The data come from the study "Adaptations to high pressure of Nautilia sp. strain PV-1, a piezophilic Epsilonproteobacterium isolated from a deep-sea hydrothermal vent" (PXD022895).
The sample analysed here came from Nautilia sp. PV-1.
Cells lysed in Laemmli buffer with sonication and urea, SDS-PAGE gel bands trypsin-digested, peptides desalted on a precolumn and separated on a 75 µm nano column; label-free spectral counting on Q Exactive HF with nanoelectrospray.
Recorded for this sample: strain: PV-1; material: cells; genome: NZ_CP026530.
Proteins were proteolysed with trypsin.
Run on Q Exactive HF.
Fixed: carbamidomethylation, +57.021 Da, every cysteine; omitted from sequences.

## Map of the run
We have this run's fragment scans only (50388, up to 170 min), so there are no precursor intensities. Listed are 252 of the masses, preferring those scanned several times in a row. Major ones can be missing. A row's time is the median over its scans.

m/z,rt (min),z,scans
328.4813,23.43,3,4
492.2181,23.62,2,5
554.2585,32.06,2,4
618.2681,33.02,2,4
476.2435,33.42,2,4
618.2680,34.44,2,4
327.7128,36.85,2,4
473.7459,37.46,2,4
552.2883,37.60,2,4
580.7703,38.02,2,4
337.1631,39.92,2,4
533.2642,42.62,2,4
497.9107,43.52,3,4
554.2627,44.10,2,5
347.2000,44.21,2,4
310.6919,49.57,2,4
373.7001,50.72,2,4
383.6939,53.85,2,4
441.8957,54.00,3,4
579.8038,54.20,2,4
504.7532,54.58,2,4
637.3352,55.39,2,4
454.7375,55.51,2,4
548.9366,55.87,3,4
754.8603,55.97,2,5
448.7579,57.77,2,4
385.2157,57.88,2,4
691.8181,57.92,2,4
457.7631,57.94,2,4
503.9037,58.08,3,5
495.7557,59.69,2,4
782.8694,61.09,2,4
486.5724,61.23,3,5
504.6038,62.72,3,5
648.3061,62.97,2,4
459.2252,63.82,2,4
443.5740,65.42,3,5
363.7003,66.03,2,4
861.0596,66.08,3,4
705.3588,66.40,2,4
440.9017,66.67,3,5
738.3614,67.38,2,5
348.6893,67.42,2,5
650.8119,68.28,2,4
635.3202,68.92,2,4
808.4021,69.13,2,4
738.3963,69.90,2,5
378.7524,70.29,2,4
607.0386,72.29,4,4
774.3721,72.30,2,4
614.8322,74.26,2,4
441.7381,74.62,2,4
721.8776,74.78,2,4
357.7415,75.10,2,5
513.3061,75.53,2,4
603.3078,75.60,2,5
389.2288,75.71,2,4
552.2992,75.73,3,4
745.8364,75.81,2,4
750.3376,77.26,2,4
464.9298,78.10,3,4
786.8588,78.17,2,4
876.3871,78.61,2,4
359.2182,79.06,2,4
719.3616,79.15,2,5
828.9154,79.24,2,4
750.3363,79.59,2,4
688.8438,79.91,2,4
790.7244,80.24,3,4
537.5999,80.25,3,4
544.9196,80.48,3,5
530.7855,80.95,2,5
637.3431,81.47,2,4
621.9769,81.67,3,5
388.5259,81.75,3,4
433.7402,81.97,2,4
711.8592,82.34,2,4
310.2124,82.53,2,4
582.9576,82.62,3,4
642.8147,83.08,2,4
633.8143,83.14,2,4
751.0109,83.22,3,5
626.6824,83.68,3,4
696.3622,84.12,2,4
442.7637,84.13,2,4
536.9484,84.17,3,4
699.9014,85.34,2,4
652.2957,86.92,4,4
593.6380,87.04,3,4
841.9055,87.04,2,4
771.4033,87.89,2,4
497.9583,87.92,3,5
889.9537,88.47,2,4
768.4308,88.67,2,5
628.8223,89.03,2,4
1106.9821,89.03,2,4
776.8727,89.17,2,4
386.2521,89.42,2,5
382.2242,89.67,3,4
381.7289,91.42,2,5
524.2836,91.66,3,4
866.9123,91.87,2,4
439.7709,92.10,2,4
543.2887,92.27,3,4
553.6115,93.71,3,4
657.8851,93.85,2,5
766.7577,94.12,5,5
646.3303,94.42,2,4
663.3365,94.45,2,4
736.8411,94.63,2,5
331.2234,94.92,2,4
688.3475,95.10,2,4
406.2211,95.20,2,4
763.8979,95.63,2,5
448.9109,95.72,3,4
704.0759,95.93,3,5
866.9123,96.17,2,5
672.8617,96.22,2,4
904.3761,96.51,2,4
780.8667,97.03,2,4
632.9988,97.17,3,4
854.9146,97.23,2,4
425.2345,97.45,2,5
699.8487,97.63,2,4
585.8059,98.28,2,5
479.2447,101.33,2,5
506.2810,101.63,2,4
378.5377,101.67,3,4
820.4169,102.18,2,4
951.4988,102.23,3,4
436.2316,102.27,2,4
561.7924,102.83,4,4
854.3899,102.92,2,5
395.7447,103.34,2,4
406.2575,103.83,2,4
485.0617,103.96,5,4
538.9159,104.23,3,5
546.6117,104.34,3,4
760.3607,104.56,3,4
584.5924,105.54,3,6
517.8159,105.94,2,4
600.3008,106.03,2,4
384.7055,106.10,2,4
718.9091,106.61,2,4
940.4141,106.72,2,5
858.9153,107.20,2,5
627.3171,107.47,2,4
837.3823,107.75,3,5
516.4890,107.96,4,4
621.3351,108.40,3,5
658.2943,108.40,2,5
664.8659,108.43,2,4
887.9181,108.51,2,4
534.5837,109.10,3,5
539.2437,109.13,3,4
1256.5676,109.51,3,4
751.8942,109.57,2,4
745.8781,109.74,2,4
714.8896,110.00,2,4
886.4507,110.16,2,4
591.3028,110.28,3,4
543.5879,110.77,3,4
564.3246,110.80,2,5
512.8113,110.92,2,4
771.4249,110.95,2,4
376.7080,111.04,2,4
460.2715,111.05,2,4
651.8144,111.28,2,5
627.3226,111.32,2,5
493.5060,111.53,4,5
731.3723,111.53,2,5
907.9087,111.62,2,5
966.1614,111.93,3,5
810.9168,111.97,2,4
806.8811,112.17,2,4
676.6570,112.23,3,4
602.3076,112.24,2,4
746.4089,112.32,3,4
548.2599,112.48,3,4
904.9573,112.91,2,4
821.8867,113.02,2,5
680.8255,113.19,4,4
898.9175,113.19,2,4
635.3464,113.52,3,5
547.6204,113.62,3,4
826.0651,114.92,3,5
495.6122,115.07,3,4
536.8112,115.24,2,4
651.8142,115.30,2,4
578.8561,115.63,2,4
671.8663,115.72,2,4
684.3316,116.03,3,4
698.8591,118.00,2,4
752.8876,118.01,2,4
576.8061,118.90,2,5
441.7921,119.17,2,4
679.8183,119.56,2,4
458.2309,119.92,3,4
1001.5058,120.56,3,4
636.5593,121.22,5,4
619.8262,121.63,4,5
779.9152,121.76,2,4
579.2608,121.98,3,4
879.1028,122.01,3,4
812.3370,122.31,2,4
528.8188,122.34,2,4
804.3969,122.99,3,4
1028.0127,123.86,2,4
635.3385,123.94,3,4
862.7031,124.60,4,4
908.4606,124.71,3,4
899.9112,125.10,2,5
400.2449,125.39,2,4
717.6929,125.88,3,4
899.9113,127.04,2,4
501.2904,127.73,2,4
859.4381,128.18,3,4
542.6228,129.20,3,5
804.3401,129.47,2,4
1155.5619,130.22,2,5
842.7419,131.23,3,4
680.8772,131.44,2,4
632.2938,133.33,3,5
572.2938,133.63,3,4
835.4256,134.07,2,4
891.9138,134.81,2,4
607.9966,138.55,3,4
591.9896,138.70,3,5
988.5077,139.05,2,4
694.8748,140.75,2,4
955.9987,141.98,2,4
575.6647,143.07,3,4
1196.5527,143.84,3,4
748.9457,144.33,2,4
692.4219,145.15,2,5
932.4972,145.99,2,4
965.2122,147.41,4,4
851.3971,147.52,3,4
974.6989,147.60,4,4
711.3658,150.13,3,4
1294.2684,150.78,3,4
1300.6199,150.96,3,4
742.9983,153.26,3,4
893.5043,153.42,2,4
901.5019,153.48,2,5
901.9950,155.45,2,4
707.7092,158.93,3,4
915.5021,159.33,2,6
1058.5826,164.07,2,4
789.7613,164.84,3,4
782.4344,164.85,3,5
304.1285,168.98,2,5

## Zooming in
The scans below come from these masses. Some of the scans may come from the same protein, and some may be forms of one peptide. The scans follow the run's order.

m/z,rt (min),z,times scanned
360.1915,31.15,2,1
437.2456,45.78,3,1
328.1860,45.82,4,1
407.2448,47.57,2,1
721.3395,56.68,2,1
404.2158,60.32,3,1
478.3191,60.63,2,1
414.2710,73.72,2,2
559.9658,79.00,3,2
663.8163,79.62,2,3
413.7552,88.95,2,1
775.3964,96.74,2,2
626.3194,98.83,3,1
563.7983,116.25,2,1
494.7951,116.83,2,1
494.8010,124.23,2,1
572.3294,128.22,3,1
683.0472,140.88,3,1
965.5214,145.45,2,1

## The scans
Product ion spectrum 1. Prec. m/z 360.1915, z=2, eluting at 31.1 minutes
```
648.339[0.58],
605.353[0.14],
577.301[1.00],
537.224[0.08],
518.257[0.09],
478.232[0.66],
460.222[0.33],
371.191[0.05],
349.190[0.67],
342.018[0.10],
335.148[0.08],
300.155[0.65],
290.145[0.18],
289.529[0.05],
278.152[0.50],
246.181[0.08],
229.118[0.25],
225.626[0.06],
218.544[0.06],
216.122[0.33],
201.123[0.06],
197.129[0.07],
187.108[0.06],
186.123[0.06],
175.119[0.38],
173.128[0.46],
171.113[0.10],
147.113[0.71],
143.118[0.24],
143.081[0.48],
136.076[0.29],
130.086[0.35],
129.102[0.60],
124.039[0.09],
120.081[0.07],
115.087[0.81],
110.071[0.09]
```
Proposed sequence: AAVEAMK (99%)
What each peak is: a_2 (115.09), y_1-H2O (129.10), y_1-NH3 (130.09), b_2 (143.08), internal AV-CO (143.12), y_1 (147.11), internal AV (171.11), internal VE-CO (201.12), internal VE (229.12), y_2 (278.15), internal AVE (300.16), y_3 (349.19), b_4 (371.19), y_4-H2O (460.22), y_4 (478.23), y_5 (577.30), y_6 (648.34)

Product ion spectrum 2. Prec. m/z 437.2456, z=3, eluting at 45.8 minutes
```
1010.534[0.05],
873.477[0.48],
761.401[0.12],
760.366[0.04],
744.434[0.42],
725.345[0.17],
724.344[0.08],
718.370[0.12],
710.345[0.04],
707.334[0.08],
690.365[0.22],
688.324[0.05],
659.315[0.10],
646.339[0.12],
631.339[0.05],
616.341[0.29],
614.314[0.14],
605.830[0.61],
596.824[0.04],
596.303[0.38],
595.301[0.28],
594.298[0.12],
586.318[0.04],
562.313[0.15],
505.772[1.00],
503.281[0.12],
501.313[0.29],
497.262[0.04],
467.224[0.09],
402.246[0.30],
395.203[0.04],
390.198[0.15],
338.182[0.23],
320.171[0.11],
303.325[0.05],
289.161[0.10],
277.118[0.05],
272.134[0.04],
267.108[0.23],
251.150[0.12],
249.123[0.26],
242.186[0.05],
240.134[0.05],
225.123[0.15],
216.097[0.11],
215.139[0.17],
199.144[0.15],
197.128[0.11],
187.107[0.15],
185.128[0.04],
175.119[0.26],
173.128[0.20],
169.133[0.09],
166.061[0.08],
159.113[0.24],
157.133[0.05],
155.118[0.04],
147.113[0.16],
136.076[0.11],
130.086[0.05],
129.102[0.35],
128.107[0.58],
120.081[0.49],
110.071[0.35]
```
Proposed sequence: VSIHEKDVLNR (99%)
What each peak is: imm. H (110.07), a_2 (159.11), y_1 (175.12), b_2 (187.11), internal IH (251.15), internal HE (267.11), y_2-NH3 (272.13), y_2 (289.16), internal SIH-H2O (320.17), internal SIH (338.18), internal HEK (395.20), y_3 (402.25), internal SIHE (467.22), y_8-NH3²⁺ (497.26), y_4 (501.31), y_8²⁺ (505.77), y_9²⁺ (562.31), y_10-H2O²⁺ (596.82), y_10²⁺ (605.83), y_5 (616.34), y_6 (744.43), y_7 (873.48), y_8 (1010.53)

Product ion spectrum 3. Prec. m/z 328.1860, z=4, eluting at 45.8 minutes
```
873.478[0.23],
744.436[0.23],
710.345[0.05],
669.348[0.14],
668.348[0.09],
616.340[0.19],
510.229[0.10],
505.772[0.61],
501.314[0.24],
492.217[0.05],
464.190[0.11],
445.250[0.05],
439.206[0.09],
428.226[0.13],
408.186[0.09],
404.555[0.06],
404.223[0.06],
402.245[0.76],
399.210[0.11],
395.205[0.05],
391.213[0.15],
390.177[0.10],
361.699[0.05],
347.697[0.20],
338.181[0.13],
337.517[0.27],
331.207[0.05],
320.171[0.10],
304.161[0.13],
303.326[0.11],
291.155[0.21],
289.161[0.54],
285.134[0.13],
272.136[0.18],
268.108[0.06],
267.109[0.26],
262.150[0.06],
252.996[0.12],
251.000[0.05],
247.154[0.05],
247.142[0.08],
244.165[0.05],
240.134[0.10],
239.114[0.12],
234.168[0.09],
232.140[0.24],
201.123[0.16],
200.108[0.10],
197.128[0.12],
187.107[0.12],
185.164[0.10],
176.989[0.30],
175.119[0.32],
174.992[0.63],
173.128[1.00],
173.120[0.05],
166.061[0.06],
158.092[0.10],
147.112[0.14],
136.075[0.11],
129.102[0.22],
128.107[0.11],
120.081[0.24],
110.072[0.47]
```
The same neutral mass as scan 2, in a different charge state and at about the same time. Recurring here: scan 2's y_1, y_2, y_3, y_4, y_5, y_6, y_7 and y_8²⁺.
Proposed sequence: VSIHEKDVLNR (99%)
What each peak is: imm. H (110.07), y_1-NH3 (158.09), y_1 (175.12), b_2 (187.11), y_2-NH3 (272.14), y_2 (289.16), internal SIH-H2O (320.17), y_8³⁺ (337.52), internal SIH (338.18), b_6²⁺ (347.70), internal HEK (395.21), y_3 (402.25), y_10³⁺ (404.22), y_10³⁺ 13C (404.56), y_4 (501.31), y_8²⁺ (505.77), internal HEKD (510.23), y_5 (616.34), y_6 (744.44), y_7 (873.48)

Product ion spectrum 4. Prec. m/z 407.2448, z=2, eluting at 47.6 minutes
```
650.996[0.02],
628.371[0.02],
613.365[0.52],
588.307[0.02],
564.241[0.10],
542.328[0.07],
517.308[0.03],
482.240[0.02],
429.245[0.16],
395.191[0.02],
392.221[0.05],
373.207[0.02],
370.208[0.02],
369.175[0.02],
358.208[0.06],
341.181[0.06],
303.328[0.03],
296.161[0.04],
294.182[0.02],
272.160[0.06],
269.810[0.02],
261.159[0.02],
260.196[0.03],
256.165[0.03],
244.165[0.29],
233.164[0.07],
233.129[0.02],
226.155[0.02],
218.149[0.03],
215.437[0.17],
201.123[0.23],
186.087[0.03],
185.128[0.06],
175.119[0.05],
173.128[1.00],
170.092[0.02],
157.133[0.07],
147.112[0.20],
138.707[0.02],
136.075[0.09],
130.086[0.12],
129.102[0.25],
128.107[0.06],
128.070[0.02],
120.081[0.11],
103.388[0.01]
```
Proposed sequence: SIAIANPK (99%)
What each peak is: y_1-H2O (129.10), y_1-NH3 (130.09), y_1 (147.11), internal IA-CO (157.13), a_2 (173.13), internal IA (185.13), internal AN (186.09), b_2 (201.12), y_2-H2O (226.16), y_2 (244.17), internal AIA (256.17), b_3 (272.16), y_3-NH3 (341.18), y_3 (358.21), internal AIAN (370.21), y_4 (429.25), y_5 (542.33), y_6 (613.37)

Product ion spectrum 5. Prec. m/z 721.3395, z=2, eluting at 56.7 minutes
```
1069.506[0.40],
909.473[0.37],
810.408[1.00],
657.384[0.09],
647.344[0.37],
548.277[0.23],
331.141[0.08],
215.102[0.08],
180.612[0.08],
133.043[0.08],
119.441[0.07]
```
Proposed sequence: VDSACVYVNASTR (99%)
What each peak is: imm. C(cam) (133.04), b_2 (215.10), internal ACV (331.14), y_5 (548.28), y_6 (647.34), y_7 (810.41), y_8 (909.47), y_9 (1069.51)

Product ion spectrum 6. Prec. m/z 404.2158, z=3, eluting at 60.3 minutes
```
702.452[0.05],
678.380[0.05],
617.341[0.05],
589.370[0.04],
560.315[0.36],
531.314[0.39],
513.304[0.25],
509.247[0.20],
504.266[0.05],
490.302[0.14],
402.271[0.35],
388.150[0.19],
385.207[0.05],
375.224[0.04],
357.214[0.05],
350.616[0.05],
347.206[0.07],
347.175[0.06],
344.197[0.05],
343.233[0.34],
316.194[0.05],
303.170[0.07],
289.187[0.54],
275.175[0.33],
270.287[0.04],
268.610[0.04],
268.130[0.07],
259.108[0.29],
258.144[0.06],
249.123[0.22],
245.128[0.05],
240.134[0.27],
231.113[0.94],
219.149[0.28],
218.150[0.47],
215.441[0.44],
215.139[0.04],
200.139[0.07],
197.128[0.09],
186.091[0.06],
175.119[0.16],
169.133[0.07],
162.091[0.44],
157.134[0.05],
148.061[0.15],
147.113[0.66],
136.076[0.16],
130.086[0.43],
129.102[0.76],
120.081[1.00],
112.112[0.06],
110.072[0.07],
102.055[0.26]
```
Proposed sequence: no reliable match
A peptide near this m/z would explain some peaks: NKEHLVFPVK, charge 3, m/z 404.24; its peaks: y_1 (147.11), y_3 (343.23), y_4 (490.30), b_4 (509.25), y_5 (589.37), y_6 (702.45)

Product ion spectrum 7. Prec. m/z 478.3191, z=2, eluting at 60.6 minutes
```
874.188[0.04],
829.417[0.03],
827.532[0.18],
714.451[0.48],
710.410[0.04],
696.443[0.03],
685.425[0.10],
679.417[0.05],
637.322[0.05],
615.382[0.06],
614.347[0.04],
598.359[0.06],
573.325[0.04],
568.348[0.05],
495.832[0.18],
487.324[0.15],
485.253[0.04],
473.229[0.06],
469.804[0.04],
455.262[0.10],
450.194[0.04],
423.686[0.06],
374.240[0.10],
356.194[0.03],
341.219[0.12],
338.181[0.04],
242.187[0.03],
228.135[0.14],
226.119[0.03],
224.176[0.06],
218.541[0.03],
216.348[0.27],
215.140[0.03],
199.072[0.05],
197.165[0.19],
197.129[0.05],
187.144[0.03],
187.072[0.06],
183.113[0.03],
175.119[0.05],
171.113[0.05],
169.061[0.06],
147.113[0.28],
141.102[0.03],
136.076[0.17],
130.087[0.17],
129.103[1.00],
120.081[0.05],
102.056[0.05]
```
Proposed sequence: KIVQLNIK (99%)
What each peak is: y_1-H2O (129.10), y_1-NH3 (130.09), y_1 (147.11), b_2-H2O (224.18), b_2 (242.19), internal IVQ (341.22), internal QLN (356.19), y_3 (374.24), internal VQLN (455.26), prec-NH3²⁺ (469.80), y_4 (487.32), y_5-NH3 (598.36), y_5 (615.38), b_6-NH3 (679.42), b_6 (696.44), y_6 (714.45), y_7 (827.53)

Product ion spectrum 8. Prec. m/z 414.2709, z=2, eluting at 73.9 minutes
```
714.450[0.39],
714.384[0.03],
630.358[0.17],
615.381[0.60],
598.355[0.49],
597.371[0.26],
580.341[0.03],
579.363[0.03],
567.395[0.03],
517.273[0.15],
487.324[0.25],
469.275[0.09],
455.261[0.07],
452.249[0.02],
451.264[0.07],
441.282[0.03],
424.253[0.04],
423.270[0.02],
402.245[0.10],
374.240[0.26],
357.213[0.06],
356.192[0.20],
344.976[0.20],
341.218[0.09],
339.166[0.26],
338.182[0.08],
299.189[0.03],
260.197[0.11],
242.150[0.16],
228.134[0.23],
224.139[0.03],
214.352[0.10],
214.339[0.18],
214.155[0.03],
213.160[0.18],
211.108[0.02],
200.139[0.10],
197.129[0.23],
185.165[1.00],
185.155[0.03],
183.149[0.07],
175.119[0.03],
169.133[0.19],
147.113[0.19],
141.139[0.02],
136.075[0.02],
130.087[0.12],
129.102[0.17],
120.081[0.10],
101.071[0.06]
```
Relative to scan 7, the neutral mass is about 128.10 Da lighter. Recurring here: scan 7's y_1, y_3, y_4, y_5 and y_6.
Proposed sequence: IVQLNIK (95%)
What each peak is: imm. Q (101.07), y_1-H2O (129.10), y_1-NH3 (130.09), y_1 (147.11), a_2 (185.17), internal VQ-CO (200.14), b_2 (213.16), internal QL-CO (214.16), internal VQ (228.13), internal QL (242.15), y_2 (260.20), b_3 (341.22), internal QLN (356.19), y_3-NH3 (357.21), y_3 (374.24), internal VQLN (455.26), internal QLNI (469.28), y_4 (487.32), y_5-NH3 (598.36), y_5 (615.38), y_6 (714.45)

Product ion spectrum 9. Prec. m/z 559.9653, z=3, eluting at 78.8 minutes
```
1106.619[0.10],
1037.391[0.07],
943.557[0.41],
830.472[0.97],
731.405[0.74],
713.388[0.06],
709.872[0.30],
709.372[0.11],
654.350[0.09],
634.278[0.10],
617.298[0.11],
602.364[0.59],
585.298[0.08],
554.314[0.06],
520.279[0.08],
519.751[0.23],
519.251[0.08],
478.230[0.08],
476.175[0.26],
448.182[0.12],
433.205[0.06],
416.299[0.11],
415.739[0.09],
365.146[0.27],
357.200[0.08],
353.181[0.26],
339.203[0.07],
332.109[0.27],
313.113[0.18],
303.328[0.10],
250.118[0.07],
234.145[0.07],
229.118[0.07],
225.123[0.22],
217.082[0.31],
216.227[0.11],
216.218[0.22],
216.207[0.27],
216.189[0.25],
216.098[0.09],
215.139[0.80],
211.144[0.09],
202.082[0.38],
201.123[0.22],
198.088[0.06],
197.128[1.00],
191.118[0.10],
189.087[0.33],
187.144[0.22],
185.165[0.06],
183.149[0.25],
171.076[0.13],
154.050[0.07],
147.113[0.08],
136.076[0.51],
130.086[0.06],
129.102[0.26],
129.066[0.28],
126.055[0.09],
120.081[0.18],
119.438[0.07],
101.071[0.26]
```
Proposed sequence: EIQSNYIVEGELRK (99%)
What each peak is: imm. Q (101.07), y_1-H2O (129.10), y_1-NH3 (130.09), imm. Y (136.08), y_1 (147.11), internal QS-H2O (198.09), internal VE-CO (201.12), internal SN (202.08), a_2 (215.14), internal QS (216.10), b_2-H2O (225.12), internal VE (229.12), b_3-H2O (353.18), y_6-H2O²⁺ (357.20), internal SNY (365.15), y_7²⁺ (415.74), y_3 (416.30), internal SNYI (478.23), y_5 (602.36), y_11²⁺ (654.35), y_12-H2O²⁺ (709.37), y_12-NH3²⁺ (709.87), y_6-H2O (713.39), y_6 (731.41), y_7 (830.47), y_8 (943.56), y_9 (1106.62)

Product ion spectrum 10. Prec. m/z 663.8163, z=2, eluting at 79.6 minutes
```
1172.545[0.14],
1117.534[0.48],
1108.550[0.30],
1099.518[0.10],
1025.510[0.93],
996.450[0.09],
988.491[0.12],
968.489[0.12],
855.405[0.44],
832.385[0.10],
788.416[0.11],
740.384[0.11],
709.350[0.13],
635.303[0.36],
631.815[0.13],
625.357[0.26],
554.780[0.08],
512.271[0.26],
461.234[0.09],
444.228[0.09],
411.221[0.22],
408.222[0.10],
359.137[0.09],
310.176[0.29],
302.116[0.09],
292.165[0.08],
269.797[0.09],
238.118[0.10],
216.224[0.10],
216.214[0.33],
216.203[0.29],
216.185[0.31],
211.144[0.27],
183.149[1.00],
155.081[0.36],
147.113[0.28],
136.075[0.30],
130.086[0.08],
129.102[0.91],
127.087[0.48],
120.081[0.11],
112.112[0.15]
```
Proposed sequence: GPM(ox)GIDDLTTYK (99%)
What each peak is: a_2 (127.09), y_1-H2O (129.10), y_1-NH3 (130.09), imm. Y (136.08), y_1 (147.11), b_2 (155.08), b_3-CH4SO (238.12), y_2-H2O (292.17), b_3 (302.12), y_2 (310.18), b_4 (359.14), b_5-CH4SO (408.22), y_3 (411.22), y_4 (512.27), y_5 (625.36), prec-CH4SO²⁺ (631.82), y_11²⁺ (635.30), y_6 (740.38), y_7 (855.41), y_8 (968.49), y_9 (1025.51), y_10-CH4SO (1108.55), y_10 (1172.55)

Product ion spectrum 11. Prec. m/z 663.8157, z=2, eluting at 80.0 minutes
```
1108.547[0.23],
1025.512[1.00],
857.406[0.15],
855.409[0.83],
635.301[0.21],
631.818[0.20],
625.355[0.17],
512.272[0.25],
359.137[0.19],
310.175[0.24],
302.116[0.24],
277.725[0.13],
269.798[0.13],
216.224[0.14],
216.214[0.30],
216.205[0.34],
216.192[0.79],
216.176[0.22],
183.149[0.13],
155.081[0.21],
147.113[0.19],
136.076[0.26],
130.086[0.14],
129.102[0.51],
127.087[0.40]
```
Same precursor as scan 10 and at about the same time. The peaks in common include scan 10's b_4, y_1, y_2, y_4, y_5, y_7, y_9 and y_11²⁺.
Proposed sequence: GPM(ox)GIDDLTTYK (99%)
What each peak is: a_2 (127.09), y_1-H2O (129.10), y_1-NH3 (130.09), imm. Y (136.08), y_1 (147.11), b_2 (155.08), b_3 (302.12), y_2 (310.18), b_4 (359.14), y_4 (512.27), y_5 (625.36), prec-CH4SO²⁺ (631.82), y_11²⁺ (635.30), y_7 (855.41), y_9 (1025.51), y_10-CH4SO (1108.55)

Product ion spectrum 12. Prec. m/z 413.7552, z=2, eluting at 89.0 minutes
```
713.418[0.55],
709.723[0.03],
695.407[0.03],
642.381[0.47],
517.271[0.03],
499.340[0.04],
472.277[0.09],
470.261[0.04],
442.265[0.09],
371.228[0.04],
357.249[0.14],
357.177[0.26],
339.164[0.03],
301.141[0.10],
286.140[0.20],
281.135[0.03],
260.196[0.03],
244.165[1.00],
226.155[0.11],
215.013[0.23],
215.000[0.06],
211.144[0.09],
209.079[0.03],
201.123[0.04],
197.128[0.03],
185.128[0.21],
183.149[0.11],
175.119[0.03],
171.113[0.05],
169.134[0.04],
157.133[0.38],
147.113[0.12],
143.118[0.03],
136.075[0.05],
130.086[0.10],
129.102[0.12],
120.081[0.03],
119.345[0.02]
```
Proposed sequence: IAGIDLPK (99%)
What each peak is: y_1-H2O (129.10), y_1-NH3 (130.09), internal GI-CO (143.12), y_1 (147.11), a_2 (157.13), internal GI (171.11), internal LP-CO (183.15), b_2 (185.13), internal LP (211.14), y_2-H2O (226.16), y_2 (244.17), internal GID (286.14), internal AGID (357.18), y_3 (357.25), a_5 (442.27), b_5 (470.26), y_4 (472.28), y_6 (642.38), y_7-H2O (695.41), y_7 (713.42)

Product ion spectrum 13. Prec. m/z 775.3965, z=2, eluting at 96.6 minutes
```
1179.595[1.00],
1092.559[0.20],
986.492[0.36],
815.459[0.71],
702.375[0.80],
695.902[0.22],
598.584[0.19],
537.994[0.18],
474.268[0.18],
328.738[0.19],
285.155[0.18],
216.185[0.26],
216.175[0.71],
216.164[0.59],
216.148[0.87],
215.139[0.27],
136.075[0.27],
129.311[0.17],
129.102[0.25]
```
Compared with scan 9, this peptide measures about 128.10 Da lighter. Shifted by that mass: scan 9's y_5 to 474.27 (y_4 here), y_7 to 702.38 (y_6 here), y_8 to 815.46 (y_7 here).
Proposed sequence: EIQSNYIVEGELR (90%)
What each peak is: imm. Y (136.08), a_2 (215.14), y_4 (474.27), y_6 (702.38), y_7 (815.46), y_9 (1092.56), y_10 (1179.60)

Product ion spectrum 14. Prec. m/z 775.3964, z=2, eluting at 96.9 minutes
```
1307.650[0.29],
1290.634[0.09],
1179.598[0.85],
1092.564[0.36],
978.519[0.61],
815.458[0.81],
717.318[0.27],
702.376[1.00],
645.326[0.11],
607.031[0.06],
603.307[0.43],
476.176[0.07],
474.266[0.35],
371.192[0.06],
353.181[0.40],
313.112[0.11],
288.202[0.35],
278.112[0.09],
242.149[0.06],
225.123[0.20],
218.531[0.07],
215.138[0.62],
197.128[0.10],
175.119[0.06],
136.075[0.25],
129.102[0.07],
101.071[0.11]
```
Same precursor as scan 13 and at about the same time. Recurring here: scan 13's y_4, y_6, y_7, y_9 and y_10.
Proposed sequence: EIQSNYIVEGELR (99%)
What each peak is: imm. Q (101.07), imm. Y (136.08), y_1 (175.12), a_2 (215.14), b_2-H2O (225.12), internal IQ (242.15), internal NY (278.11), y_2 (288.20), b_3-H2O (353.18), b_3 (371.19), y_4 (474.27), y_5 (603.31), y_11-H2O²⁺ (645.33), y_6 (702.38), b_6-H2O (717.32), y_7 (815.46), y_8 (978.52), y_9 (1092.56), y_10 (1179.60), y_11-NH3 (1290.63), y_11 (1307.65)

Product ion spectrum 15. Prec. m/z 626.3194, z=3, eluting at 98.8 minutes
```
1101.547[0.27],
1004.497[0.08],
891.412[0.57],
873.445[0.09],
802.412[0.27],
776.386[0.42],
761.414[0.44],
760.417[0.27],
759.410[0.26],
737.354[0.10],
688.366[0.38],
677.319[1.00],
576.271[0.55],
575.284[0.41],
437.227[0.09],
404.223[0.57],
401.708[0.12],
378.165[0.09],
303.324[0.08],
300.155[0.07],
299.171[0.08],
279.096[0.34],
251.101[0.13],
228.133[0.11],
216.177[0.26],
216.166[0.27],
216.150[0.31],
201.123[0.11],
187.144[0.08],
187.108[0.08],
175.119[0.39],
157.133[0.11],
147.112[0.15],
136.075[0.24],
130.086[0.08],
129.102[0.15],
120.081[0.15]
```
Proposed sequence: MIDSNKLAIDIQQGMLS (45%)
What each peak is: y_2-H2O (201.12), internal AID (300.16), b_7²⁺ (401.71), b_8²⁺ (437.23), y_14²⁺ (759.41), y_7 (776.39), b_7 (802.41), b_8 (873.45), y_8 (891.41), y_9 (1004.50), b_10 (1101.55)

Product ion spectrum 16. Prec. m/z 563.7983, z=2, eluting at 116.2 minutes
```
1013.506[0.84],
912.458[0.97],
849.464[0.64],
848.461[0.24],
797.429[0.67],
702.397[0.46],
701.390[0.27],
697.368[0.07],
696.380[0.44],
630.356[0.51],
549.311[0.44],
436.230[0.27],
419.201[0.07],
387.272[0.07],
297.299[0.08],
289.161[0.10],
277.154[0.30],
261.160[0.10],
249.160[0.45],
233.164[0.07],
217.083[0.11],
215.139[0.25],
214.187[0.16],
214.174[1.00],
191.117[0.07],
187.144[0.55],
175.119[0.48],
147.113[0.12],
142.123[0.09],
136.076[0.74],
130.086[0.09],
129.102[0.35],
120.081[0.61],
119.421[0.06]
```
Proposed sequence: ITDTFLFNR (99%)
What each peak is: imm. F (120.08), y_1 (175.12), a_2 (187.14), b_2 (215.14), internal TD (217.08), internal FL-CO (233.16), internal FL (261.16), y_2 (289.16), y_3-NH3 (419.20), y_3 (436.23), y_4 (549.31), y_5 (696.38), y_6 (797.43), y_7 (912.46), y_8 (1013.51)

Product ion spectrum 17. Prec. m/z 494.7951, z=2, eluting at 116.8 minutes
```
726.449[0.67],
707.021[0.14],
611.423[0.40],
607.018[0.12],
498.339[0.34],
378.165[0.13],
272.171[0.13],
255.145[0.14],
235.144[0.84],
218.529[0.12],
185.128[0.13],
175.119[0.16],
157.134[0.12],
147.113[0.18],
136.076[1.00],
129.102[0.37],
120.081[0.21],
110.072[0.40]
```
Proposed sequence: YVDLIIPR (99%)
What each peak is: imm. Y (136.08), y_1 (175.12), a_2 (235.14), y_2-NH3 (255.15), y_2 (272.17), b_3 (378.17), y_4 (498.34), y_5 (611.42), y_6 (726.45)

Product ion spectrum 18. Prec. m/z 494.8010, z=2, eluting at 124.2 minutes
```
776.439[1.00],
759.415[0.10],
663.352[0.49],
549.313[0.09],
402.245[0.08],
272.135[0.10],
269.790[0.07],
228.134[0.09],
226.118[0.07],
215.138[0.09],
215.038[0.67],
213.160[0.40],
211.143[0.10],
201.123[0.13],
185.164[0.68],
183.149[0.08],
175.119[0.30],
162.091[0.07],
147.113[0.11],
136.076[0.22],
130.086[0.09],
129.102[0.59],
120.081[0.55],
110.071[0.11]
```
Proposed sequence: VILNFLNR (95%)
What each peak is: imm. F (120.08), y_1 (175.12), a_2 (185.16), b_2 (213.16), internal LN (228.13), y_2-NH3 (272.14), y_3 (402.25), y_4 (549.31), y_5 (663.35), y_6-NH3 (759.42), y_6 (776.44)

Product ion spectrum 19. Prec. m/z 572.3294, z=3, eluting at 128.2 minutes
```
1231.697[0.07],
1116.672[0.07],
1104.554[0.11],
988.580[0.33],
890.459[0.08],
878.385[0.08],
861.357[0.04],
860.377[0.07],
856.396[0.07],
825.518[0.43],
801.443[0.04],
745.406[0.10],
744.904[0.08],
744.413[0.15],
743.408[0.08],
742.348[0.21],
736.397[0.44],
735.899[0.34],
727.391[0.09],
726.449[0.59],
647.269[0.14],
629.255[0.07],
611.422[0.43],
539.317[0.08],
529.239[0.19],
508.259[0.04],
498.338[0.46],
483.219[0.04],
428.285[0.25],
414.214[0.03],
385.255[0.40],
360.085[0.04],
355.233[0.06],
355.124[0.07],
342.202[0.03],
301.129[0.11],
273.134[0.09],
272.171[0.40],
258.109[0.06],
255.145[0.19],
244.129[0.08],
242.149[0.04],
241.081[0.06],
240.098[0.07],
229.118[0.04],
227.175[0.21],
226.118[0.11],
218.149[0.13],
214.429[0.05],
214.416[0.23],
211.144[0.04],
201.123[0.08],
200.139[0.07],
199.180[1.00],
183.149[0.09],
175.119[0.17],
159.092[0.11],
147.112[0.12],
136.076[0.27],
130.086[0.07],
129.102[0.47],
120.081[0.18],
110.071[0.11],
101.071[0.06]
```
Against scan 17, this peptide measures about 726.39 Da heavier. Shared peaks include that scan's y_1, y_2, y_4, y_5 and y_6. Moved by the same mass: that scan's b_3 to 1104.55 (b_9 here).
Proposed sequence: LIQEDKYVDLIIPR (99%)
What each peak is: imm. Q (101.07), imm. Y (136.08), y_1 (175.12), internal IP-CO (183.15), a_2 (199.18), internal DL-CO (201.12), internal IP (211.14), b_2 (227.18), internal DL (229.12), internal QE-H2O (240.10), internal IQ (242.15), internal DK (244.13), y_2-NH3 (255.15), internal QE (258.11), y_2 (272.17), internal DLI (342.20), b_3 (355.23), y_3 (385.26), y_4 (498.34), y_5 (611.42), y_6 (726.45), b_6 (727.39), y_12-H2O²⁺ (735.90), y_12-NH3²⁺ (736.40), y_12²⁺ (744.90), y_12²⁺ 13C (745.41), y_13²⁺ (801.44), y_7 (825.52), b_7 (890.46), y_8 (988.58), b_9 (1104.55), y_9 (1116.67), y_10 (1231.70)

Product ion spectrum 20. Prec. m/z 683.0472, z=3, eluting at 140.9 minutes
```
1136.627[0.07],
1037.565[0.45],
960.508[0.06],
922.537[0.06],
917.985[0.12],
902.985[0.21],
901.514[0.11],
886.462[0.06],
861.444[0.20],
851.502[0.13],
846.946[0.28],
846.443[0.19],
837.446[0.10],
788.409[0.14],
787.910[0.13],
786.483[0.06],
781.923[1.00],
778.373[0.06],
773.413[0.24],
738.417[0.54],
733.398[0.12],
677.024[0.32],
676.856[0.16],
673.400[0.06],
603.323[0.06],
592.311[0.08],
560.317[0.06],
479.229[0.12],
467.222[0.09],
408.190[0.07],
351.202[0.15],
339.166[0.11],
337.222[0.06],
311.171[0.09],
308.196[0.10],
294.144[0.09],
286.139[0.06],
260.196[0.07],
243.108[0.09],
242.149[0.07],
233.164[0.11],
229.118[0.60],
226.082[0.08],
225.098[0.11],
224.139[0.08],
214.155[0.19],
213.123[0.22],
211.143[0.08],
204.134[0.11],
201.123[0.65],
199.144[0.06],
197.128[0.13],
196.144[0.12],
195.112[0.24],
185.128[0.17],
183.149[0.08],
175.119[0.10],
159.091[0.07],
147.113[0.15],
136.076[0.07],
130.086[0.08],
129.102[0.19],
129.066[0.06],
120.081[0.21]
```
Proposed sequence: QIIFSTVN(deam)NKDIINWLK (50%); QIIFSTVNN(deam)KDIINWLK (45%)
These differ only in where the modification sits.
What each peak is for the leading candidate: imm. F (120.08), y_1-H2O (129.10), y_1-NH3 (130.09), y_1 (147.11), imm. W (159.09), a_2 (214.16), b_2-H2O (224.14), b_2 (242.15), y_2 (260.20), b_3-H2O (337.22), y_4 (560.32), y_5 (673.40), y_13²⁺ (773.41), y_6 (786.48), y_14²⁺ (846.95), b_8-H2O (886.46), y_7 (901.51)

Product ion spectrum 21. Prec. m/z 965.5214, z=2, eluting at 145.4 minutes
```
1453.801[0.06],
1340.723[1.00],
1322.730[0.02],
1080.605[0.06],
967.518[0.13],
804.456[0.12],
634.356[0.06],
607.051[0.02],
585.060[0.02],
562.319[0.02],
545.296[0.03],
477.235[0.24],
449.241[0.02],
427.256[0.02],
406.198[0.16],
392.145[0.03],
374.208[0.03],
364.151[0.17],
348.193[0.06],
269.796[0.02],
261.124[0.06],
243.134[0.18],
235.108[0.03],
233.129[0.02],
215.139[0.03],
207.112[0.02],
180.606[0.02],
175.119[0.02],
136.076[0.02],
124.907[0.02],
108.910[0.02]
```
Proposed sequence: IEYALPYIYGIGLTTSR (99%)
What each peak is: imm. Y (136.08), y_1 (175.12), internal YA-CO (207.11), a_2 (215.14), internal PY-CO (233.13), internal YA (235.11), b_2 (243.13), internal PY (261.12), internal YAL (348.19), internal EYA (364.15), internal LPY (374.21), b_3 (406.20), a_4 (449.24), b_4 (477.24), y_6 (634.36), y_8 (804.46), y_9 (967.52), y_10 (1080.61), y_12 (1340.72), y_13 (1453.80)

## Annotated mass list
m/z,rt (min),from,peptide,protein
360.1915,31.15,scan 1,AAVEAMK,modA
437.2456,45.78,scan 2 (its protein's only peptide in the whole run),VSIHEKDVLNR,Mg2+/Co2+ transport protein (B9L7R1) (rests on one peptide)
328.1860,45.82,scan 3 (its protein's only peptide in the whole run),VSIHEKDVLNR,Mg2+/Co2+ transport protein (B9L7R1) (rests on one peptide)
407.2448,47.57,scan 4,SIAIANPK,modA
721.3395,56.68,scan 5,VDSACVYVNASTR,proA
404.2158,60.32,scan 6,unknown,-
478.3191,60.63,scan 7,KIVQLNIK,rpsM
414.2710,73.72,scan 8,IVQLNIK,rpsM
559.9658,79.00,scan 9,EIQSNYIVEGELRK,rpsM
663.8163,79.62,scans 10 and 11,GPM(ox)GIDDLTTYK,proA
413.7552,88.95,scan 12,IAGIDLPK,rpsM
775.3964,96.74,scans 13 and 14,EIQSNYIVEGELR,rpsM
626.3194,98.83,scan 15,MIDSNKLAIDIQQGMLS (only a guess),"N-acetylmuramoyl-L-alanine amidase (B9L8G9), if the peptide is right"
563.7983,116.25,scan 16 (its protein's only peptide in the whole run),ITDTFLFNR,flgK (rests on one peptide)
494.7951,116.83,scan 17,YVDLIIPR,proA
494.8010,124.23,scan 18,VILNFLNR,N-acetylmuramoyl-L-alanine amidase (B9L8G9)
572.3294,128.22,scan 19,LIQEDKYVDLIIPR,proA
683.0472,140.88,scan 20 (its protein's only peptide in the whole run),QIIFSTVN(deam)NKDIINWLK (site uncertain),Mg2+/Co2+ transport protein (B9L7R1) (rests on one peptide)
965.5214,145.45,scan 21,IEYALPYIYGIGLTTSR,rpsM

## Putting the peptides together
- Scans 1 and 4: 2 peptides of Molybdate ABC transporter, periplasmic molybdate-binding protein (modA, B9L7K9, Nautilia profundicola). These scans cover residues 121-128 and 135-141 of its 238 residues.
- Scans 2, 3 and 20: 2 peptides of Mg2+/Co2+ transport protein (NAMH_0244, B9L7R1, Nautilia profundicola). These scans cover residues 21-37 and 183-193 of its 310 residues.
- Scans 5, 10, 11, 17 and 19: 4 peptides of Gamma-glutamyl phosphate reductase (proA, B9L9A2, Nautilia profundicola). These scans cover residues 186-199, 353-365 and 389-400 of its 411 residues.
- Scans 7, 8, 9, 12, 13, 14 and 21: 6 peptides of Small ribosomal subunit protein uS13 (rpsM, B9L6U0, Nautilia profundicola). These scans cover residues 4-11, 15-31 and 59-79 of its 122 residues.